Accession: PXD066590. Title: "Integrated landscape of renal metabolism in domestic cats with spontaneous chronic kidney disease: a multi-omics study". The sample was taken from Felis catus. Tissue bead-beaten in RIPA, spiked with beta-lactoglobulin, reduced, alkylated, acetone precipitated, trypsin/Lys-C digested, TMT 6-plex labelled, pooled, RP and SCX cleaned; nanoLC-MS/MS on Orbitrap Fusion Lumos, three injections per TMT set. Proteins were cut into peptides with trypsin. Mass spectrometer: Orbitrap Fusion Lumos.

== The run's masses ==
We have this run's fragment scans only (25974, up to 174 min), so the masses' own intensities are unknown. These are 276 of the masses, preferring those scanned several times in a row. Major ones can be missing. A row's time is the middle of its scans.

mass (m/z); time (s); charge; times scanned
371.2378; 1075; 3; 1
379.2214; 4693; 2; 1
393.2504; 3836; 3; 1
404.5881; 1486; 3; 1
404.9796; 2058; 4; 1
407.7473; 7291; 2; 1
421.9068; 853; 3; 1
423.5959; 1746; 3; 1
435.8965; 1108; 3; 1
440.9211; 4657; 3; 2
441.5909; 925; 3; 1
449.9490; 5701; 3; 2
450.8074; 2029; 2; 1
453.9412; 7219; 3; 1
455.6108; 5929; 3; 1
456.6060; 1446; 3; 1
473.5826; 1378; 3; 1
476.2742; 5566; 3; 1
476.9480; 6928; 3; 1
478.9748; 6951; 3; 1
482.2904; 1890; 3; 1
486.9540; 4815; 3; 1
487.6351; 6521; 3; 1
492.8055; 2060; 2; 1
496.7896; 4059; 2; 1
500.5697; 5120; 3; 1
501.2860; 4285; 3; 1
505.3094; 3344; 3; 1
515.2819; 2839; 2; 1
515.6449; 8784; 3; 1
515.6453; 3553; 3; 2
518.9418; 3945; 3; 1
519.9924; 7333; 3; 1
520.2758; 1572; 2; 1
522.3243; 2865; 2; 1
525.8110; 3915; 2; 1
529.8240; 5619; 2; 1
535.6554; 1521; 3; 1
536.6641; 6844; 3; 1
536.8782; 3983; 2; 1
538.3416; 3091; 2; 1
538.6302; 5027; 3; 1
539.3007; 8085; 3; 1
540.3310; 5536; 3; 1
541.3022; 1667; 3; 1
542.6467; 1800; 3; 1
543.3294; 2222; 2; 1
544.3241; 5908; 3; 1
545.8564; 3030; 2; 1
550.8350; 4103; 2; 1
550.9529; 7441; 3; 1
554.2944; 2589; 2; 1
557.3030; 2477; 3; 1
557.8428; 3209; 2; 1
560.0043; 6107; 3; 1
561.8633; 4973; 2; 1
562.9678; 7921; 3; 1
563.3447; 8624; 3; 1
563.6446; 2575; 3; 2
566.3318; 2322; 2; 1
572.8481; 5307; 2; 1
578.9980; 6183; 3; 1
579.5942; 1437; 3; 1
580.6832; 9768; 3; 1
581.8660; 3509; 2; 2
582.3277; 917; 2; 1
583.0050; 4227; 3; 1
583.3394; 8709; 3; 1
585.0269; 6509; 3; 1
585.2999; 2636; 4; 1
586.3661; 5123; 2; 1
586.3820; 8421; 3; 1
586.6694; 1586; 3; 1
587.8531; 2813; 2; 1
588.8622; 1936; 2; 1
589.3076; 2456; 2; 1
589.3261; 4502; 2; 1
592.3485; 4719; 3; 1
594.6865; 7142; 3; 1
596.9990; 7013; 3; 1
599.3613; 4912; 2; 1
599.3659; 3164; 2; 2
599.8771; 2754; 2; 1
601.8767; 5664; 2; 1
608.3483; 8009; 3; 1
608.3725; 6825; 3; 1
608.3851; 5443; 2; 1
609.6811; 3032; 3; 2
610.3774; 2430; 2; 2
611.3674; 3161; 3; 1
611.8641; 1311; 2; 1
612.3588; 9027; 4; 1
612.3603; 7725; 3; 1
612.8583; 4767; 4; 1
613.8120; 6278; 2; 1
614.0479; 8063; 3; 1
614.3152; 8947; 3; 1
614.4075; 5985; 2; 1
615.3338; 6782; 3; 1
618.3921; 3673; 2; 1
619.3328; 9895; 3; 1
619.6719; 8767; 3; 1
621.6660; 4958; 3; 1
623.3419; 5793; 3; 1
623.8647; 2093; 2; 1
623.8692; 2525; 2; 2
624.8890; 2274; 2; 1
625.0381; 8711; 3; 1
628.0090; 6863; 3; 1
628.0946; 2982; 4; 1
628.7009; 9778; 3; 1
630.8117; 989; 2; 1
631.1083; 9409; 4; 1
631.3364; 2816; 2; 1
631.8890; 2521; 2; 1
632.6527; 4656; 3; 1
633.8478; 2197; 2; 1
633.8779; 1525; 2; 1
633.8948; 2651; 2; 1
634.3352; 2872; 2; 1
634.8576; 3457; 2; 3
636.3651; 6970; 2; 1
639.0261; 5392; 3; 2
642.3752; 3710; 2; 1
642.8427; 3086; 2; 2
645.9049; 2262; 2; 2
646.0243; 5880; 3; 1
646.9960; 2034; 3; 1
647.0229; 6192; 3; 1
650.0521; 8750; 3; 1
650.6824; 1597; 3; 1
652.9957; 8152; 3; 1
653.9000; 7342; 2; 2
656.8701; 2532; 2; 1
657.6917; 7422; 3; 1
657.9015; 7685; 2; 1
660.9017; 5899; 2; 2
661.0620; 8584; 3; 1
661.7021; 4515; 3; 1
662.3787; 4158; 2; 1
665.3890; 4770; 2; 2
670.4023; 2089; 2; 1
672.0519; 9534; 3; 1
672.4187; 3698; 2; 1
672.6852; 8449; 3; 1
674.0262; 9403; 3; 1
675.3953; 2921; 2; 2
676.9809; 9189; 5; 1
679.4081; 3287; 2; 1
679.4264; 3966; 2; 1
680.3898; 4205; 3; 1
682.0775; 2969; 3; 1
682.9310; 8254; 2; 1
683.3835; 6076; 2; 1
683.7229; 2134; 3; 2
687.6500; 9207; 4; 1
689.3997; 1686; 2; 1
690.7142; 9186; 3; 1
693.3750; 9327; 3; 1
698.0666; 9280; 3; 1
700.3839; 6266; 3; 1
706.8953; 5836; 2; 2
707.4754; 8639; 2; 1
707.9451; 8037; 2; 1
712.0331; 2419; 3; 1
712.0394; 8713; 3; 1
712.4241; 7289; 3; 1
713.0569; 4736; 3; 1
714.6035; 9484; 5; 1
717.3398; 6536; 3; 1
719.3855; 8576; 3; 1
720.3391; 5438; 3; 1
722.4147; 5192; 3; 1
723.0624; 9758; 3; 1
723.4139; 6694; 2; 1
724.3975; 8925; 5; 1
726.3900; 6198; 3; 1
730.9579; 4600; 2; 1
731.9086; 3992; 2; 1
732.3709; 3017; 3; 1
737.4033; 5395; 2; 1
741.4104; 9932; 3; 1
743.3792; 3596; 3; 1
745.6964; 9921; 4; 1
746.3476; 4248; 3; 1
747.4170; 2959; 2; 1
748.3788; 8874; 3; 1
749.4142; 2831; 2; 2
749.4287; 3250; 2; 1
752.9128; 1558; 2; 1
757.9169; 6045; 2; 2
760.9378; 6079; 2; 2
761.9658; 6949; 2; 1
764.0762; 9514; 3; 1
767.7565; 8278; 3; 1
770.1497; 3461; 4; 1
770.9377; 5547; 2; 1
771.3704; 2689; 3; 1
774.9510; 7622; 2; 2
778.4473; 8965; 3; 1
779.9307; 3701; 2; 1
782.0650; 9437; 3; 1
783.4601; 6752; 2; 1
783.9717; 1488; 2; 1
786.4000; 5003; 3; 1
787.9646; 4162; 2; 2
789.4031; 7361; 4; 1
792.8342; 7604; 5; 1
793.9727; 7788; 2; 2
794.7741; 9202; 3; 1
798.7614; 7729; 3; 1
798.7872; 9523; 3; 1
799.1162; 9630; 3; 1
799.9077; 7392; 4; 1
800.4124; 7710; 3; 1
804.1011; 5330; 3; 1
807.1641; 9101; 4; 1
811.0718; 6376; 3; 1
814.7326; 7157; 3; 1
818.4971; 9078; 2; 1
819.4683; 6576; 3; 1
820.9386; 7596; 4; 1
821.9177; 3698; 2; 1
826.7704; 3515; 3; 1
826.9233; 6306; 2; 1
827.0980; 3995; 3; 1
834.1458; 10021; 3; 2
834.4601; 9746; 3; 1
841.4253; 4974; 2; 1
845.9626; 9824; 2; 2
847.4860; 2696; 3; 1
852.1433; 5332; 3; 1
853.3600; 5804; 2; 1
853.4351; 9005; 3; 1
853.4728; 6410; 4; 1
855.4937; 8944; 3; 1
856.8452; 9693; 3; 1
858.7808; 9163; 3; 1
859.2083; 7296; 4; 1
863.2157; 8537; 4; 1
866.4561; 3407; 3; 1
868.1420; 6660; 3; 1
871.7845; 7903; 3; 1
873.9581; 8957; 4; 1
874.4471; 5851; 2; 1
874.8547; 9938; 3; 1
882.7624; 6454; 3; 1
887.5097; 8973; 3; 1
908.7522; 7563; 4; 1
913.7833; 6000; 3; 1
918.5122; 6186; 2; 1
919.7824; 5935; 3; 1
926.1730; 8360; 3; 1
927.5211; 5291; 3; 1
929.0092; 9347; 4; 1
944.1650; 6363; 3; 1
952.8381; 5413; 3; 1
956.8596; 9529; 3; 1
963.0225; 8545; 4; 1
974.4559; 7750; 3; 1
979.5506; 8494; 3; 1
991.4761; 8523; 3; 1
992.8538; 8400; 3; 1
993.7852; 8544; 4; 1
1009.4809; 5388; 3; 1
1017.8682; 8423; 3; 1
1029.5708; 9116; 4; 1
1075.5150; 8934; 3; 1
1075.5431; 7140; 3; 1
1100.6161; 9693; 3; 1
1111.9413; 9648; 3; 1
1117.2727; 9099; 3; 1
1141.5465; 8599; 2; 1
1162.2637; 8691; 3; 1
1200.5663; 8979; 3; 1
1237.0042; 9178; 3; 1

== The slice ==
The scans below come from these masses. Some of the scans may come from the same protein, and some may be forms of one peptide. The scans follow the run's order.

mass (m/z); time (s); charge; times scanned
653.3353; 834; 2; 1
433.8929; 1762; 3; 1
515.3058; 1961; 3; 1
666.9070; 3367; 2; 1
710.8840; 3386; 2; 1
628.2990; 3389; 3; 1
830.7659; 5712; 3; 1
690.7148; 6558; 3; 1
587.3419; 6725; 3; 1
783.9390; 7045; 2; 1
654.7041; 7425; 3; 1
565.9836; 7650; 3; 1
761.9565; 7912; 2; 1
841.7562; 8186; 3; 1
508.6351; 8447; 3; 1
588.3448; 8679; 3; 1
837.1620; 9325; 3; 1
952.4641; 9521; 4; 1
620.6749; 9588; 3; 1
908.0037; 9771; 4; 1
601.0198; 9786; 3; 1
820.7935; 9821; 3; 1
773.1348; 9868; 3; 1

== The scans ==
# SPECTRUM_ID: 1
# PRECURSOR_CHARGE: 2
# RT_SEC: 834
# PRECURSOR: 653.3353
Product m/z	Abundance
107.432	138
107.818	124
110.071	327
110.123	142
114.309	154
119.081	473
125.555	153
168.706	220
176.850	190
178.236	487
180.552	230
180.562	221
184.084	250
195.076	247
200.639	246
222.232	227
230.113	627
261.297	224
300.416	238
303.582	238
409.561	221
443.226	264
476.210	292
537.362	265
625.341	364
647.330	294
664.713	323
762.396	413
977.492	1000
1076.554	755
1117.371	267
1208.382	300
Peak labels:
y4+: 476.21
Likeliest peptide: (tmt)-VREDTWPSS
ID confidence: 0.60
Competing matches: another sequence or form 0.40

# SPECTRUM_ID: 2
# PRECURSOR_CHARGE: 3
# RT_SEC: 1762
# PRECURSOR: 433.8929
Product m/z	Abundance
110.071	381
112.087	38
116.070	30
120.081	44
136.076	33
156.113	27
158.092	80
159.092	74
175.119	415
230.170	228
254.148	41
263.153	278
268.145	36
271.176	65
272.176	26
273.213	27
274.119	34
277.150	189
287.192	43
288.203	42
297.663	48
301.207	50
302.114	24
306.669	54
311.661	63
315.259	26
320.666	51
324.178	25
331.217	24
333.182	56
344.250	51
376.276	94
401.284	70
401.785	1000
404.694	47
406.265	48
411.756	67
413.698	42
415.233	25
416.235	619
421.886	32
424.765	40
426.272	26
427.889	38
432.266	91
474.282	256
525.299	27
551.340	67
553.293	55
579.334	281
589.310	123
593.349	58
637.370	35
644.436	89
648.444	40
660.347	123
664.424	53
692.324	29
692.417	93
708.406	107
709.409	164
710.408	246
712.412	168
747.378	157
Peak labels:
Imm-H: 110.07
Imm-R-NH3: 112.09
y1-NH3+: 158.09
Imm-W: 159.09
y1+: 175.12
cleaved tag: 230.17
b3-H2O++: 268.15
y2-NH3+: 271.18
a1+: 273.21
int(DW-CO): 274.12
b3++: 277.15
y2+: 288.20
b1+: 301.21
int(DW): 302.11
b4-H2O++: 311.66
b4++: 320.67
b6-H2O++: 404.69
b6++: 413.70
b2+: 416.24
prec-H2O+++: 427.89
y3+: 474.28
a3+: 525.30
b3+: 553.29
y4+: 589.31
y5+: 660.35
y6+: 747.38
Likeliest peptide: (tmt)-ADHSADWLR
ID confidence: 0.99

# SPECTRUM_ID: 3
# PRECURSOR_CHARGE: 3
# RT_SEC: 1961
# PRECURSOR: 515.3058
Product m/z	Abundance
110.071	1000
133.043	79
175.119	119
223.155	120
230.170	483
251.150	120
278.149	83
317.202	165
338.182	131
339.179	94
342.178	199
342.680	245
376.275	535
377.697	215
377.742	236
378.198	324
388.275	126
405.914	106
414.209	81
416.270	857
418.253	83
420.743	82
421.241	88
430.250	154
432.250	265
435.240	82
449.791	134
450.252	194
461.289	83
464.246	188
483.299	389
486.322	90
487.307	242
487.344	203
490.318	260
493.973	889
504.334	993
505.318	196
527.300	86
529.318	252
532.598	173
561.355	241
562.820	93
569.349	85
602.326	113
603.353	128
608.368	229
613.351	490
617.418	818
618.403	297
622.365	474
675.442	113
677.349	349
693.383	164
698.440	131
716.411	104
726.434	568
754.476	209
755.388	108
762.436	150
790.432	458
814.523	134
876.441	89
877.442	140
Peak labels:
Imm-H: 110.07
cleaved tag: 230.17
b1+: 317.20
y1+: 376.28
y4++: 377.74
y2-H2O+: 486.32
y2-NH3+: 487.31
prec-CH4SO+++: 493.97
y2+: 504.33
b4-CH4SO+: 613.35
y3+: 617.42
b4+: 677.35
b5-CH4SO+: 726.43
y4+: 754.48
a5+: 762.44
b5+: 790.43
Likeliest peptide: (tmt)-SM(ox)VNLHIQK(tmt)
ID confidence: 0.98

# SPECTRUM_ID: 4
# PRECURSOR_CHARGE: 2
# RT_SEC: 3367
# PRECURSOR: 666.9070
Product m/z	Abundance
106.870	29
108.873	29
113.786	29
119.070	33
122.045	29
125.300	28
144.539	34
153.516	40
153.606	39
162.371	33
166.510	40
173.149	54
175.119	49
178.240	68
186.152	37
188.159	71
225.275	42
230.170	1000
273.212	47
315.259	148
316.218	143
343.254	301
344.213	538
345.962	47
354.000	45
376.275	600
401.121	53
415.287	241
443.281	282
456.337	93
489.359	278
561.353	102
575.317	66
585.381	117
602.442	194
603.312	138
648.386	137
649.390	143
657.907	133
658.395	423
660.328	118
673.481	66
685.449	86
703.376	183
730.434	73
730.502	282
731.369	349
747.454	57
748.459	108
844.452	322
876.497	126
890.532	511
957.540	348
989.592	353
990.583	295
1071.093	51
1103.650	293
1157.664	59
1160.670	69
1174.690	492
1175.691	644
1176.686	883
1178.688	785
Peak labels:
cleaved tag: 230.17
a1+: 316.22
b1+: 344.21
y1+: 376.28
a2+: 415.29
b2+: 443.28
y2+: 489.36
a3+: 575.32
y3+: 602.44
b3+: 603.31
prec-H2O++: 657.91
prec-NH3++: 658.40
b4+: 660.33
y4+: 673.48
a5+: 703.38
y5+: 730.50
b5+: 731.37
b6+: 844.45
y6+: 890.53
b7+: 957.54
y7+: 989.59
Likeliest peptide: (tmt)-NVC(cam)GALIK(tmt)
ID confidence: 0.99

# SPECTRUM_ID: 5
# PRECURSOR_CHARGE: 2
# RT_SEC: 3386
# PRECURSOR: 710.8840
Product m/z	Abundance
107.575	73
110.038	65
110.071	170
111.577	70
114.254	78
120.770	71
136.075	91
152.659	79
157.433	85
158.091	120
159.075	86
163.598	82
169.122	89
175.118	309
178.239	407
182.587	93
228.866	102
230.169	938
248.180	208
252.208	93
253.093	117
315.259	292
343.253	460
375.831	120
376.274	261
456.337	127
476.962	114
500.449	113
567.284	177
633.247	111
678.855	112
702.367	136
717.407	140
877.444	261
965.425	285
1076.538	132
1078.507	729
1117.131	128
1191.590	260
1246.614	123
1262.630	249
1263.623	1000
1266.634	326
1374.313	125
Peak labels:
y1-NH3+: 158.09
y1+: 175.12
cleaved tag: 230.17
a1+: 315.26
b1+: 343.25
b2+: 456.34
prec-NH3++: 702.37
b4+: 717.41
b5+: 877.44
y8+: 965.43
b7+: 1076.54
y9+: 1078.51
Likeliest peptide: (tmt)-ILC(cam)TC(cam)AQGLR
ID confidence: 0.90

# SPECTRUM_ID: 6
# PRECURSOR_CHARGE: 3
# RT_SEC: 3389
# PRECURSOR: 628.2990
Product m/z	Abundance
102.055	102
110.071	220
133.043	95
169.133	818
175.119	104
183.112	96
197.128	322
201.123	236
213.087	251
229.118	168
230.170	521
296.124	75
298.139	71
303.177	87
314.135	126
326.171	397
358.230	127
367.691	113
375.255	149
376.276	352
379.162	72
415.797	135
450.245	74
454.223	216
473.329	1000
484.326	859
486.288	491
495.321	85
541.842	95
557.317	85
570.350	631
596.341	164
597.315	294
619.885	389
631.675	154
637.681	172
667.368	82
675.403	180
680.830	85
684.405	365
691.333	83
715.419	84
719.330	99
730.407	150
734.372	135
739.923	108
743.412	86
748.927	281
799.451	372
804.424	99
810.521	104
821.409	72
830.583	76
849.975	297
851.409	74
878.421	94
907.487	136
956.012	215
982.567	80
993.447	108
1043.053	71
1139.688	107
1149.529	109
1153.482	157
Peak labels:
Imm-H: 110.07
Imm-C(cam): 133.04
y1+: 175.12
cleaved tag: 230.17
y2+: 303.18
b1+: 358.23
y5++: 367.69
y3+: 450.25
b2+: 486.29
y4+: 597.32
b4+: 730.41
y5+: 734.37
y6+: 821.41
y7+: 878.42
y8+: 993.45
b8+: 1149.53
y9+: 1153.48
Likeliest peptide: (tmt)-QQPFC(cam)DGSHFFQR
ID confidence: 0.99

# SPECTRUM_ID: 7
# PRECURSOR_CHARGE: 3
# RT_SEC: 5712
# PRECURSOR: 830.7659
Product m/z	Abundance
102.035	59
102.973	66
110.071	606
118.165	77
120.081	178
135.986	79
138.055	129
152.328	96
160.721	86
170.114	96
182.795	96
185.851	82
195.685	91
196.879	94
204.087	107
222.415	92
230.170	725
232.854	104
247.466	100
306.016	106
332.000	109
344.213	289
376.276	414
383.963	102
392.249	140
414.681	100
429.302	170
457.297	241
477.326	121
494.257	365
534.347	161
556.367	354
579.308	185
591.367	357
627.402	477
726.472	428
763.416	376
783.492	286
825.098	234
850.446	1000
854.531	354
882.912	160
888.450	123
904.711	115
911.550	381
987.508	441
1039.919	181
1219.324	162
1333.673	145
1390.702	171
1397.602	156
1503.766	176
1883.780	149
Peak labels:
Imm-H: 110.07
Imm-F: 120.08
cleaved tag: 230.17
b1+: 344.21
y1+: 376.28
a2+: 429.30
b2+: 457.30
y2+: 477.33
y7++: 494.26
b3+: 556.37
y9++: 579.31
y3+: 591.37
b4+: 627.40
b5+: 726.47
y5+: 763.42
b6+: 783.49
prec-NH3+++: 825.10
y6+: 850.45
b7+: 854.53
y15++: 882.91
b8+: 911.55
y7+: 987.51
b11+: 1333.67
b12+: 1390.70
Likeliest peptide: (tmt)-NIVAVGAGFC(cam)DGLHSGDNTK(tmt)
ID confidence: 0.99

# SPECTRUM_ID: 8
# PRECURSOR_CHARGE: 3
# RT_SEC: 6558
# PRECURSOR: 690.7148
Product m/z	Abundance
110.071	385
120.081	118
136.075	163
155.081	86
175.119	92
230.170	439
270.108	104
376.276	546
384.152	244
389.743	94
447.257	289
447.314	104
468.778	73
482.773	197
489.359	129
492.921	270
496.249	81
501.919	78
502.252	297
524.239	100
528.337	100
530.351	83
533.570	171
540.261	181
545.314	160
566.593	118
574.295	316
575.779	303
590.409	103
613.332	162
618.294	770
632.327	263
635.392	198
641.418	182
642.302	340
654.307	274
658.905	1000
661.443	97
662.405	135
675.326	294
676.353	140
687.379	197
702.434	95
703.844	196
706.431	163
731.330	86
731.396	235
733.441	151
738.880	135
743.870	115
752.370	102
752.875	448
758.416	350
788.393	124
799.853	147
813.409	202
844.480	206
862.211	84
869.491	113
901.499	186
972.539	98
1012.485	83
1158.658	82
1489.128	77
Peak labels:
Imm-Y: 136.08
cleaved tag: 230.17
y1+: 376.28
y2+: 447.31
y3-H2O+: 530.35
b4+: 632.33
y4+: 635.39
y5+: 706.43
b5+: 731.40
b6+: 844.48
y6+: 869.49
b7+: 901.50
b8+: 972.54
Likeliest peptide: (tmt)-MVGDVIGAQTYASTAK(tmt)
ID confidence: 0.99

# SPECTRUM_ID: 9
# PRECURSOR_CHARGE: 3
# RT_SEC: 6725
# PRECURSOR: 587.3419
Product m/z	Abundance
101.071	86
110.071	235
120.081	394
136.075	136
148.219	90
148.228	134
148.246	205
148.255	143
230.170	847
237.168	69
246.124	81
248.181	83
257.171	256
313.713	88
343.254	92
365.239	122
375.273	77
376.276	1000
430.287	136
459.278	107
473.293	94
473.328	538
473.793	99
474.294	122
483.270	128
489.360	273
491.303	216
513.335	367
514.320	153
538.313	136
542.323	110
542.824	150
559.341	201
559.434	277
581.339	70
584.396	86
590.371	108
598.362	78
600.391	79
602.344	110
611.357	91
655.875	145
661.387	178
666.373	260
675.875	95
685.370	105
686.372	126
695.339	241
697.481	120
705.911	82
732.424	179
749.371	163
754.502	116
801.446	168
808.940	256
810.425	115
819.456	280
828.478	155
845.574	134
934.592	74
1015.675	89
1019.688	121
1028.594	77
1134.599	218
Peak labels:
Imm-H: 110.07
Imm-F: 120.08
cleaved tag: 230.17
y2++: 257.17
y3++: 313.71
b1+: 343.25
y1+: 376.28
y2+: 513.34
b3+: 514.32
prec-H2O+++: 581.34
b4+: 661.39
b5+: 732.42
b6-H2O+: 801.45
b6+: 819.46
y5+: 828.48
y7+: 1028.59
b9+: 1134.60
Likeliest peptide: (tmt)-LGNFASLSDLHK(tmt)
ID confidence: 0.99

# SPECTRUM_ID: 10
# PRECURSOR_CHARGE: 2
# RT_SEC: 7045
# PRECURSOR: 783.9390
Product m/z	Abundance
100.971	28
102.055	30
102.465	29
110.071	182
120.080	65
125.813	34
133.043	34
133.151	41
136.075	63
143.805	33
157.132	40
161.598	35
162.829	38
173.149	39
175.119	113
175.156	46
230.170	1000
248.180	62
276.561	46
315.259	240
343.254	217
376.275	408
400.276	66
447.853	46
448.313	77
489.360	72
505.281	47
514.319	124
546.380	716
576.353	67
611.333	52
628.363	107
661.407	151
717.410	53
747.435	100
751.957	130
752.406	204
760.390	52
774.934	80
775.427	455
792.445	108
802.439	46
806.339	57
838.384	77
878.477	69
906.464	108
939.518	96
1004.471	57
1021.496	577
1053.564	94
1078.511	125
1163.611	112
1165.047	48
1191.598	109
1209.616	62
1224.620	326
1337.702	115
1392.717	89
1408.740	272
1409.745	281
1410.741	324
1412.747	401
Peak labels:
Imm-F: 120.08
cleaved tag: 230.17
a1+: 315.26
b1+: 343.25
y1+: 376.28
b2+: 400.28
y2+: 489.36
b3+: 514.32
y3+: 546.38
b4-NH3+: 611.33
b4+: 628.36
y4+: 661.41
a5+: 747.44
prec-H2O++: 774.93
b5+: 775.43
y5+: 792.45
a6+: 878.48
b6+: 906.46
y6+: 939.52
b7-NH3+: 1004.47
b7+: 1021.50
y7+: 1053.56
b8+: 1078.51
a9+: 1163.61
b9+: 1191.60
y9+: 1224.62
Likeliest peptide: (tmt)-IGNNFMDGLK(tmt)
ID confidence: 0.99

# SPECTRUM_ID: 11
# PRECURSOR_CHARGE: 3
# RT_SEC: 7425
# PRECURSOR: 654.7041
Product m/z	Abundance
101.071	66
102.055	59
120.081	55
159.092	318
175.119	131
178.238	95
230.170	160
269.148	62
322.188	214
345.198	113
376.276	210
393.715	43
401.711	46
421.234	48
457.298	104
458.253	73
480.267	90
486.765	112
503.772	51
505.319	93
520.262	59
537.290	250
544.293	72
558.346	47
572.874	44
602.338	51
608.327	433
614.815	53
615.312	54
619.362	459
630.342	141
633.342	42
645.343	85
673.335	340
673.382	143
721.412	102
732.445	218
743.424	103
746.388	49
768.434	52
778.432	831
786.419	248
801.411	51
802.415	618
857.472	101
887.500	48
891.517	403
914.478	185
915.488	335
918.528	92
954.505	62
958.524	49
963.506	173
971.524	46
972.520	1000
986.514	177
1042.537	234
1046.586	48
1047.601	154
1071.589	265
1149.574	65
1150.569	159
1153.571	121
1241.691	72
Peak labels:
Imm-E: 102.06
y1+: 175.12
cleaved tag: 230.17
y5++: 269.15
b2+: 457.30
y4+: 480.27
y5-NH3+: 520.26
y5+: 537.29
b3+: 558.35
y6+: 608.33
y7+: 721.41
y8+: 778.43
b5+: 802.42
y9+: 891.52
b7-H2O+: 954.51
b7+: 972.52
y11+: 1047.60
b8+: 1071.59
b10+: 1241.69
Likeliest peptide: (tmt)-NITDELGVLGIAGPHAR
ID confidence: 0.99
Likely also present: (tmt)-EANELQQWINEK(tmt), 3+, precursor 654.02. Ions: y1+ 376.28, y2+ 505.32, b3+ 544.29, y3+ 619.36, b4+ 673.34, y4+ 732.45, b5+ 786.42, b6+ 914.48, y5+ 918.53, b7+ 1042.54, y6+ 1046.59

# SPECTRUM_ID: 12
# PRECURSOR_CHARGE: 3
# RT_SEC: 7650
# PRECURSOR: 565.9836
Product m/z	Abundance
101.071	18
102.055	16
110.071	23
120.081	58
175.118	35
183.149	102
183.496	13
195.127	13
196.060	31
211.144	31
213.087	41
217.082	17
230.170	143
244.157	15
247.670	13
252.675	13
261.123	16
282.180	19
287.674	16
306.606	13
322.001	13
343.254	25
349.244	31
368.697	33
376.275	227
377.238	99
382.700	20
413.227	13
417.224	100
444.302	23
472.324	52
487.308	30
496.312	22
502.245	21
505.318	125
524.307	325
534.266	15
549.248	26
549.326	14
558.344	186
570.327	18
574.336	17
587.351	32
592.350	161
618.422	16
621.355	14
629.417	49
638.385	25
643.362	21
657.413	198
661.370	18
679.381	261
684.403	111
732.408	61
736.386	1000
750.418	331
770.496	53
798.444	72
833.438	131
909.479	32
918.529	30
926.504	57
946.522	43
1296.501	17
Peak labels:
Imm-E: 102.06
Imm-F: 120.08
int(PI-CO): 183.15
int(PI): 211.14
int(PD): 213.09
int(SE): 217.08
cleaved tag: 230.17
y2-H2O++: 244.16
int(PIA): 282.18
y3-H2O++: 287.67
a1+: 349.24
y1+: 376.28
b1+: 377.24
y2-H2O+: 487.31
a2+: 496.31
y2+: 505.32
b2+: 524.31
y3-H2O+: 574.34
y3+: 592.35
b3+: 621.36
y4-H2O+: 661.37
y4+: 679.38
y5-H2O+: 732.41
b4+: 736.39
y5+: 750.42
b5+: 833.44
a6+: 918.53
b6+: 946.52
Likeliest peptide: (tmt)-FFPDPIASSEK(tmt)
ID confidence: 0.99

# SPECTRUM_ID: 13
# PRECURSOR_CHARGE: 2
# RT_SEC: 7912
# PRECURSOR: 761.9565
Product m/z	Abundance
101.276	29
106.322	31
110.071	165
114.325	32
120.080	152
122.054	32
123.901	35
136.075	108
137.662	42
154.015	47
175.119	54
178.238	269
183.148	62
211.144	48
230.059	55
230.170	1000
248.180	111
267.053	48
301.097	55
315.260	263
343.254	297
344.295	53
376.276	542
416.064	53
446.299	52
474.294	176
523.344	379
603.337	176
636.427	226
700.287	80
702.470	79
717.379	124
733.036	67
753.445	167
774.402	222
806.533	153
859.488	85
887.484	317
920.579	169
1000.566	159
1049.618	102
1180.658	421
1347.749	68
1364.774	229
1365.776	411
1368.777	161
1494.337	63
Peak labels:
Imm-F: 120.08
cleaved tag: 230.17
a1+: 315.26
b1+: 343.25
y1+: 376.28
a2+: 446.30
b2+: 474.29
y2+: 523.34
b3+: 603.34
y3+: 636.43
b4+: 717.38
prec-NH3++: 753.45
b5+: 774.40
y5+: 806.53
a6+: 859.49
b6+: 887.48
y6+: 920.58
b7+: 1000.57
y7+: 1049.62
y8+: 1180.66
Likeliest peptide: (tmt)-IMENGLLFK(tmt)
ID confidence: 0.99

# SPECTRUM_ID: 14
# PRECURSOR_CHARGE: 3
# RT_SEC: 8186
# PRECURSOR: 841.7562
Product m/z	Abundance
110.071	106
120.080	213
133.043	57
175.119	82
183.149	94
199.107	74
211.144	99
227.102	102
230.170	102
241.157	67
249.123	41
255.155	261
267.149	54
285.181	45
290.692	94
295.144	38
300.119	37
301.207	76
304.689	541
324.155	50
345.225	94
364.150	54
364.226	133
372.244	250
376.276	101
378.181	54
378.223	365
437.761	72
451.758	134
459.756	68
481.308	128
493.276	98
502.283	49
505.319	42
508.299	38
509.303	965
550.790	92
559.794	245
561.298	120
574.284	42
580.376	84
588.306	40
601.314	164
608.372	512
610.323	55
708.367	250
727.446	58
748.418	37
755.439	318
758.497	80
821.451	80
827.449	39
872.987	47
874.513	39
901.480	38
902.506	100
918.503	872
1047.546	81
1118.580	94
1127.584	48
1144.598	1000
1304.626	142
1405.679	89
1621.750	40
Peak labels:
Imm-H: 110.07
Imm-F: 120.08
Imm-C(cam): 133.04
y1+: 175.12
int(PL-CO): 183.15
int(PE-CO): 199.11
int(PL): 211.14
int(PE): 227.10
cleaved tag: 230.17
int(FT): 249.12
b3++: 255.16
int(FF-CO): 267.15
int(FF): 295.14
b1+: 301.21
b4++: 304.69
int(PEP): 324.16
y3+: 345.23
int(FTD): 364.15
b2+: 372.24
b5++: 378.22
b6++: 451.76
y8++: 459.76
a3+: 481.31
b7-H2O++: 493.28
b7++: 502.28
b3+: 509.30
b8-H2O++: 550.79
b8++: 559.79
y5+: 561.30
int(PLFSE): 574.28
a4+: 580.38
b9-H2O++: 601.31
b4+: 608.37
b9++: 610.32
y6+: 708.37
a5+: 727.45
b5+: 755.44
y7+: 821.45
a6+: 874.51
y8-NH3+: 901.48
b6+: 902.51
y8+: 918.50
y9+: 1047.55
b8+: 1118.58
y10+: 1144.60
y11+: 1304.63
y12+: 1405.68
y14+: 1621.75
Likeliest peptide: (tmt)-AAHVFFTDTC(cam)PEPLFSELGR
ID confidence: 0.99

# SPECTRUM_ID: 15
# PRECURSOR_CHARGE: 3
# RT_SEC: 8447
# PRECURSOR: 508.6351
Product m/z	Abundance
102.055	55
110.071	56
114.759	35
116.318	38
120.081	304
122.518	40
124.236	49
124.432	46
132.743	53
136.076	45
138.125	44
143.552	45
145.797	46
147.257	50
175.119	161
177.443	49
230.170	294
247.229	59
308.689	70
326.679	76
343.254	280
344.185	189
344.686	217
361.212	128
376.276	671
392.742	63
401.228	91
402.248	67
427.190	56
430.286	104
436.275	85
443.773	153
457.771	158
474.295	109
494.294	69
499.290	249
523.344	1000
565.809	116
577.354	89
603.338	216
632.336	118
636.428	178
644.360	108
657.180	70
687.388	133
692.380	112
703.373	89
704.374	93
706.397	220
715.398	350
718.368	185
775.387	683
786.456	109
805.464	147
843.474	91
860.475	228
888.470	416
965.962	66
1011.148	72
Relative to scan 13, the neutral mass is about 0.99 Da heavier. Recurring here: scan 13's b1+, b2+, b3+, y1+, y2+ and y3+. Shifted by that mass: scan 13's b4+ to 718.37, b5+ to 775.39, b6+ to 888.47.
Peak labels:
Imm-E: 102.06
Imm-F: 120.08
cleaved tag: 230.17
b1+: 343.25
y1+: 376.28
b2+: 474.30
y2+: 523.34
b3+: 603.34
y3+: 636.43
b4+: 718.37
b5+: 775.39
a6+: 860.48
b6+: 888.47
Likeliest peptide: (tmt)-IMEN(deam)GLLFK(tmt)
ID confidence: 0.99

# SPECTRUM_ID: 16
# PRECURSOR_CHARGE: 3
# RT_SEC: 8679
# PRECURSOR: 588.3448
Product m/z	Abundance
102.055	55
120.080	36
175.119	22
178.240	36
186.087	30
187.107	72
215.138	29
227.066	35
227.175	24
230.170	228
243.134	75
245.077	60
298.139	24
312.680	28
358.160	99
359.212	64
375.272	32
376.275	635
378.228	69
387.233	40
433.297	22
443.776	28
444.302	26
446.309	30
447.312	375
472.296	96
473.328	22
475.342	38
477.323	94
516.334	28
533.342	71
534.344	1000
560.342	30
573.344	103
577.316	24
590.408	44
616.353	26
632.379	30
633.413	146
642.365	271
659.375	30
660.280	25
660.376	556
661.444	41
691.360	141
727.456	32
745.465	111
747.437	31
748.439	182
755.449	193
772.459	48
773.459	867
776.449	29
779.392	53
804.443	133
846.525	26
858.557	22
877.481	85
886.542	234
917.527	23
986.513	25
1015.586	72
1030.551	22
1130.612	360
Peak labels:
Imm-E: 102.06
int(VS): 187.11
int(LT): 215.14
int(ED-H2O): 227.07
int(LL): 227.18
cleaved tag: 230.17
int(LE): 243.13
int(ED): 245.08
int(LED): 358.16
b1+: 359.21
y1+: 376.28
a2+: 444.30
y2+: 447.31
b2+: 472.30
y3-H2O+: 516.33
y3+: 534.34
b3+: 573.34
a4+: 632.38
y4+: 633.41
b4-H2O+: 642.37
b4+: 660.38
a5+: 745.47
y5+: 748.44
b5-H2O+: 755.45
b5+: 773.46
y6+: 877.48
b6+: 886.54
b7+: 1015.59
b8+: 1130.61
Likeliest peptide: (tmt)-ELTSLLEDVSAK(tmt)
ID confidence: 0.99

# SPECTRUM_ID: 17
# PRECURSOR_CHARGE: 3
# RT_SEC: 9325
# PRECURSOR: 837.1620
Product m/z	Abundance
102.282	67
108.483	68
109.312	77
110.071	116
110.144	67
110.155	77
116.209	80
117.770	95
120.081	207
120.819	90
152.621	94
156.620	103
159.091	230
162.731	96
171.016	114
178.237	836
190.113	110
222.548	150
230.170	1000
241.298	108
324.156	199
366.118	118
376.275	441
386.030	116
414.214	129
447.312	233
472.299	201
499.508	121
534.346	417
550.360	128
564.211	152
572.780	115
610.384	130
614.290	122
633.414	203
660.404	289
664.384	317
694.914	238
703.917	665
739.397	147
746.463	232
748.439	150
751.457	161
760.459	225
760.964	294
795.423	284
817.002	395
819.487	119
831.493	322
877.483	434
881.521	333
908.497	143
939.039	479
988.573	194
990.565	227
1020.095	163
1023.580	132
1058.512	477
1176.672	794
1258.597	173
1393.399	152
Against scan 16, this peptide measures about 746.45 Da heavier. Recurring here: scan 16's y1+, y2+, y3+, y4+, y5+ and y6+.
Peak labels:
Imm-F: 120.08
cleaved tag: 230.17
y1+: 376.28
y2+: 447.31
b2+: 472.30
y3+: 534.35
y4+: 633.41
b7++: 660.40
b8-H2O++: 694.91
b8++: 703.92
y5+: 748.44
b9-H2O++: 751.46
b9++: 760.46
b9++ M+1: 760.96
b10++: 817.00
prec-NH3+++: 831.49
y6+: 877.48
b11++: 881.52
b12++: 939.04
b13++: 988.57
y7+: 990.57
b14-NH3++: 1023.58
Likeliest peptide: (tmt)-IEFK(tmt)ELTSLLEDVSAK(tmt)
ID confidence: 0.99

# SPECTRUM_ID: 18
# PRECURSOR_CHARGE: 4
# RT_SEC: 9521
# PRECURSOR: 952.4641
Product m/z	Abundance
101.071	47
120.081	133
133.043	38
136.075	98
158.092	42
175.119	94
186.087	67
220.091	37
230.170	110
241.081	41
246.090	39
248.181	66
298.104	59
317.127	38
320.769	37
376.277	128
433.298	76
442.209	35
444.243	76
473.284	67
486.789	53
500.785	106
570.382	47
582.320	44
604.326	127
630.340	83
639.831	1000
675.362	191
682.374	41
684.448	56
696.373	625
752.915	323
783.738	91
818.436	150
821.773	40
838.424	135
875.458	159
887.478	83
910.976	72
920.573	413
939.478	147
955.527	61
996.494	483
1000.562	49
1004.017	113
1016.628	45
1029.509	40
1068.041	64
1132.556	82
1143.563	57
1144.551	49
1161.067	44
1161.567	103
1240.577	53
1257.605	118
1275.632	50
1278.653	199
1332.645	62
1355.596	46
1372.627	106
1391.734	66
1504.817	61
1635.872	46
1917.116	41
Peak labels:
Imm-Q: 101.07
Imm-F: 120.08
Imm-Y: 136.08
y1-NH3+: 158.09
y1+: 175.12
int(NA): 186.09
cleaved tag: 230.17
int(MN): 246.09
int(MNA): 317.13
b6++: 444.24
y4+: 473.28
b7++: 500.79
b8++: 582.32
y5+: 604.33
b3+: 630.34
b9++: 639.83
y6+: 675.36
b10++: 696.37
b11++: 752.92
b12++: 818.44
y7+: 838.42
b13++: 875.46
b6+: 887.48
b14++: 910.98
y8+: 939.48
y9+: 996.49
b7+: 1000.56
b17++: 1068.04
b18++: 1132.56
y10+: 1143.56
b19++: 1161.07
b19++ M+1: 1161.57
y11-NH3+: 1240.58
y11+: 1257.61
b9+: 1278.65
y12-NH3+: 1355.60
y12+: 1372.63
b10+: 1391.73
b11+: 1504.82
b12+: 1635.87
Likeliest peptide: (tmt)-REDSVALYDIIMNAGQEEGIDNFGTYAMNALR via the M+1 peak
ID confidence: 0.99

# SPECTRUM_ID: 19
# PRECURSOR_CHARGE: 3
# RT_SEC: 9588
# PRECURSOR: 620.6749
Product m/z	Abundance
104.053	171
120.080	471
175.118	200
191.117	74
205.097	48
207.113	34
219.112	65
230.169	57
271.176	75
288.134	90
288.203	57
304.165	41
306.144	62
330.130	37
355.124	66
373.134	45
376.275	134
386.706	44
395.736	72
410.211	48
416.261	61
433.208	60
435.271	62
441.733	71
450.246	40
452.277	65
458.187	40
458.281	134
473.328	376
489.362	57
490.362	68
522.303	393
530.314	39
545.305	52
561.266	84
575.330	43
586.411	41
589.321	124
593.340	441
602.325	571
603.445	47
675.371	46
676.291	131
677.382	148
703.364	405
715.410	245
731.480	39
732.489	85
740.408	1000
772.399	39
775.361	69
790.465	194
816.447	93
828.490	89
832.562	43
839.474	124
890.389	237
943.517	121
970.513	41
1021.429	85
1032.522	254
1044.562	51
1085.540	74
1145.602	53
Peak labels:
Imm-M: 104.05
y1+: 175.12
cleaved tag: 230.17
y3+: 416.26
b2+: 458.28
y4+: 545.31
b3+: 589.32
y5+: 602.33
a4+: 675.37
b4+: 703.36
y6+: 715.41
b5+: 816.45
y7+: 828.49
y8+: 943.52
b7+: 1032.52
y9+: 1044.56
b8+: 1145.60
Likeliest peptide: (tmt)-IDMNLTDLLGELQR
ID confidence: 0.95
Likely also present: (tmt)-NSVFLIEMLLPK(tmt), 3+, precursor 621.38. Ions: y1+ 376.28, y2+ 473.33, b3+ 530.31, y3+ 586.41, b4+ 677.38, b5+ 790.47

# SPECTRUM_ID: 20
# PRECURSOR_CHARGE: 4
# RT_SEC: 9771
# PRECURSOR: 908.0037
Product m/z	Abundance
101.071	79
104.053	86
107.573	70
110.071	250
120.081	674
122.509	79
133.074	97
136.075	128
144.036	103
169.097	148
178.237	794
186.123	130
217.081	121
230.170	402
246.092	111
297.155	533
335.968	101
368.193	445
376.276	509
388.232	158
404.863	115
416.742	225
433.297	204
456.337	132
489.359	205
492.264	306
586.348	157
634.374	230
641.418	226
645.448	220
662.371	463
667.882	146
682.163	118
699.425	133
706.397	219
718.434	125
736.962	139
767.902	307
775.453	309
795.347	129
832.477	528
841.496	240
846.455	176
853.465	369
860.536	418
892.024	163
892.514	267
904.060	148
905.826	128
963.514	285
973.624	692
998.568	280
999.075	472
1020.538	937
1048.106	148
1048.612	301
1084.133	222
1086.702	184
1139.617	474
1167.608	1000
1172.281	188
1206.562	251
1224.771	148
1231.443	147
Peak labels:
Imm-Q: 101.07
Imm-M: 104.05
Imm-H: 110.07
Imm-F: 120.08
int(PA): 169.10
cleaved tag: 230.17
int(GMG): 246.09
int(PAQ): 297.16
int(PAQA): 368.19
y1+: 376.28
y2+: 489.36
b2+: 492.26
a4+: 634.37
y4+: 645.45
b4+: 662.37
b5+: 775.45
b6+: 832.48
y13++: 841.50
y6+: 860.54
y14++: 892.02
b7+: 963.51
y7+: 973.62
y17++: 998.57
y17++ M+1: 999.08
b8+: 1020.54
y18++: 1048.11
y18++ M+1: 1048.61
y8+: 1086.70
a9+: 1139.62
b9+: 1167.61
Likeliest peptide: (tmt)-FDGILGMGFPAQAVGGVTPVFDHILSQGVLK(tmt)
ID confidence: 0.99

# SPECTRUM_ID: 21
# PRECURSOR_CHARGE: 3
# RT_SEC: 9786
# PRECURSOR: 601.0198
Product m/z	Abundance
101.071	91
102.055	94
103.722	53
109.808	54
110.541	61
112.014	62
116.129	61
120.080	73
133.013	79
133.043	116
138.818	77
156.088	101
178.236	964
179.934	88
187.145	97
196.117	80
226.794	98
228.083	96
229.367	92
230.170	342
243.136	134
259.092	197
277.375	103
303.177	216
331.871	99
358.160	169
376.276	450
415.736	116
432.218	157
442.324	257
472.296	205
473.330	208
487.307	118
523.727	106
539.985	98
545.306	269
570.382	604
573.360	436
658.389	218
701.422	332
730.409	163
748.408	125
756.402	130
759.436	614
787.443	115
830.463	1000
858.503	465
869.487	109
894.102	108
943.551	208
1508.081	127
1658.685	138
Peak labels:
Imm-Q: 101.07
Imm-E: 102.06
cleaved tag: 230.17
y2+: 303.18
y3+: 432.22
b2+: 442.32
y4+: 545.31
b3+: 573.36
y5+: 658.39
b4+: 701.42
y6+: 759.44
b5+: 830.46
y7+: 858.50
b6+: 943.55
Likeliest peptide: (tmt)-VLMQELVTLIEQR
ID confidence: 0.99

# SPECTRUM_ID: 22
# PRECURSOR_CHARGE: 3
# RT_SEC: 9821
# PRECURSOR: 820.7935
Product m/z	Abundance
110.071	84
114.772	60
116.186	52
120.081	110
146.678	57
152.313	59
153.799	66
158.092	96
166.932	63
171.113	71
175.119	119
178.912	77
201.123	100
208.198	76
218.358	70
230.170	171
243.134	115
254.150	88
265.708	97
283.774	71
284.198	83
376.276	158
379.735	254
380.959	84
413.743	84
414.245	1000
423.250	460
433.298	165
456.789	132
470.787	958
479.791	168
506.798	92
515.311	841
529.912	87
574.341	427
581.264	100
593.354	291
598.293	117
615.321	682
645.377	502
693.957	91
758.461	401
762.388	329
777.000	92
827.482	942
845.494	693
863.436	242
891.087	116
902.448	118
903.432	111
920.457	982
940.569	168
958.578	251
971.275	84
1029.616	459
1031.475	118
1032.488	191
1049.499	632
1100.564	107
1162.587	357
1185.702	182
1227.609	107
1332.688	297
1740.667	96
Peak labels:
Imm-F: 120.08
y1-NH3+: 158.09
int(VA): 171.11
y1+: 175.12
int(LS): 201.12
cleaved tag: 230.17
int(LE): 243.13
int(VAL): 284.20
b4+: 574.34
y6-NH3+: 598.29
y6+: 615.32
b5+: 645.38
b6+: 758.46
y7+: 762.39
b7-H2O+: 827.48
b7+: 845.49
y8+: 863.44
y9-H2O+: 902.45
y9-NH3+: 903.43
y9+: 920.46
b8-H2O+: 940.57
b8+: 958.58
b9+: 1029.62
y10+: 1049.50
y11+: 1162.59
b11+: 1185.70
y13+: 1332.69
Likeliest peptide: (tmt)-STGVALSIAVGLLEGTFPNTGAR
ID confidence: 0.99

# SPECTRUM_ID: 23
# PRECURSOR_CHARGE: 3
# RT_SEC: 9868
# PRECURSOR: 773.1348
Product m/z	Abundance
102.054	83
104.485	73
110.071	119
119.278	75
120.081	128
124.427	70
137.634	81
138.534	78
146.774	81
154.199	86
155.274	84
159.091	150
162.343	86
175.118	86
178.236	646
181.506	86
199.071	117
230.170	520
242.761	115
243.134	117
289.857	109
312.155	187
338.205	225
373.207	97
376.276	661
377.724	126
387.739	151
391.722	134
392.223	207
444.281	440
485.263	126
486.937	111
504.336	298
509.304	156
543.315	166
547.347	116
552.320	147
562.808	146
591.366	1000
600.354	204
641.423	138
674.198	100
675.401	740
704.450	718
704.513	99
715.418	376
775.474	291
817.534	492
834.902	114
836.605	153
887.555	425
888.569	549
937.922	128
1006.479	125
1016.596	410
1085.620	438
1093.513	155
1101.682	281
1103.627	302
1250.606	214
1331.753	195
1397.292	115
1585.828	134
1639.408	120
Peak labels:
Imm-E: 102.05
Imm-F: 120.08
cleaved tag: 230.17
int(LE): 243.13
y1+: 376.28
y2+: 504.34
b3+: 547.35
y3+: 591.37
b4+: 675.40
y4+: 704.45
y5+: 817.53
b6+: 887.56
y6+: 888.57
b7+: 1016.60
b8-H2O+: 1085.62
y8+: 1101.68
b8+: 1103.63
Likeliest peptide: (tmt)-FGLQVLESINVAILSQK(tmt)
ID confidence: 0.99

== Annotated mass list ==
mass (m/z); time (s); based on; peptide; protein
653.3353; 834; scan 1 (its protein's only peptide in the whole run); (tmt)-VREDTWPSS (uncertain); SCN2B, if the peptide is right (rests on one peptide)
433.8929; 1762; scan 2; (tmt)-ADHSADWLR; NUDT19
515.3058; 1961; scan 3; (tmt)-SM(ox)VNLHIQK(tmt); CISD1
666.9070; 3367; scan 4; (tmt)-NVC(cam)GALIK(tmt); AFM
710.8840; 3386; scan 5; (tmt)-ILC(cam)TC(cam)AQGLR; VWF
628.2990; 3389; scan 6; (tmt)-QQPFC(cam)DGSHFFQR; MLLT6, PHD finger containing (A0ABI7YNF9)
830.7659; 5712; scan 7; (tmt)-NIVAVGAGFC(cam)DGLHSGDNTK(tmt); GPD1L
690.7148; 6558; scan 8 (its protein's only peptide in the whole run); (tmt)-MVGDVIGAQTYASTAK(tmt); Interferon-induced transmembrane protein 3 (A0ABI7W5J6) (rests on one peptide)
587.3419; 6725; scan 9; (tmt)-LGNFASLSDLHK(tmt); NUDT19
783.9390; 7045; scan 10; (tmt)-IGNNFMDGLK(tmt); CNN1
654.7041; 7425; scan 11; (tmt)-NITDELGVLGIAGPHAR; DMGDH
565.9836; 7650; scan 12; (tmt)-FFPDPIASSEK(tmt); NIBAN1
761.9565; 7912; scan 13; (tmt)-IMENGLLFK(tmt); GPD1L
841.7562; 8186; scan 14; (tmt)-AAHVFFTDTC(cam)PEPLFSELGR; STXBP2
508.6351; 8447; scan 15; (tmt)-IMEN(deam)GLLFK(tmt); GPD1L
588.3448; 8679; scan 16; (tmt)-ELTSLLEDVSAK(tmt); AFM
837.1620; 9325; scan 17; (tmt)-IEFK(tmt)ELTSLLEDVSAK(tmt); AFM
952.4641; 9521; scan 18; (tmt)-REDSVALYDIIMNAGQEEGIDNFGTYAMNALR via the M+1 peak; DMGDH
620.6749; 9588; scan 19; (tmt)-IDMNLTDLLGELQR; SEC23B
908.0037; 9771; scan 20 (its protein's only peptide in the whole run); (tmt)-FDGILGMGFPAQAVGGVTPVFDHILSQGVLK(tmt); REN (rests on one peptide)
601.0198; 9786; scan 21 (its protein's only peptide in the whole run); (tmt)-VLMQELVTLIEQR; MICALL1 (rests on one peptide)
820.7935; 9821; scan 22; (tmt)-STGVALSIAVGLLEGTFPNTGAR; SEC23B
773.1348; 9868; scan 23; (tmt)-FGLQVLESINVAILSQK(tmt); AFM

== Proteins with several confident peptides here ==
- Scans 2 and 9: 2 peptides of Acyl-coenzyme A diphosphatase NUDT19 (NUDT19, A0ABI7W7I0). These scans cover residues 67-75 and 260-271 of its 368 residues.
- Scans 4, 16, 17 and 23: 4 peptides of Albumin domain-containing protein (AFM, A0ABI7XHI1). These scans cover residues 222-246 and 250-265 of its 601 residues.
- Scans 7, 13 and 15: 2 peptides of Glycerol-3-phosphate dehydrogenase [NAD(+)] (GPD1L, A0ABI7WYZ4). These scans cover residues 172-180 and 207-226 of its 351 residues.
- Scans 11 and 18: 2 peptides of Dimethylglycine dehydrogenase (DMGDH, A0ABI7YBQ1). These scans cover residues 620-636 and 686-717 of its 864 residues.
- Scans 19 and 22: 2 peptides of Protein transport protein SEC23 (SEC23B, A0ABI7VWI9). These scans cover residues 238-251 and 265-287 of its 804 residues.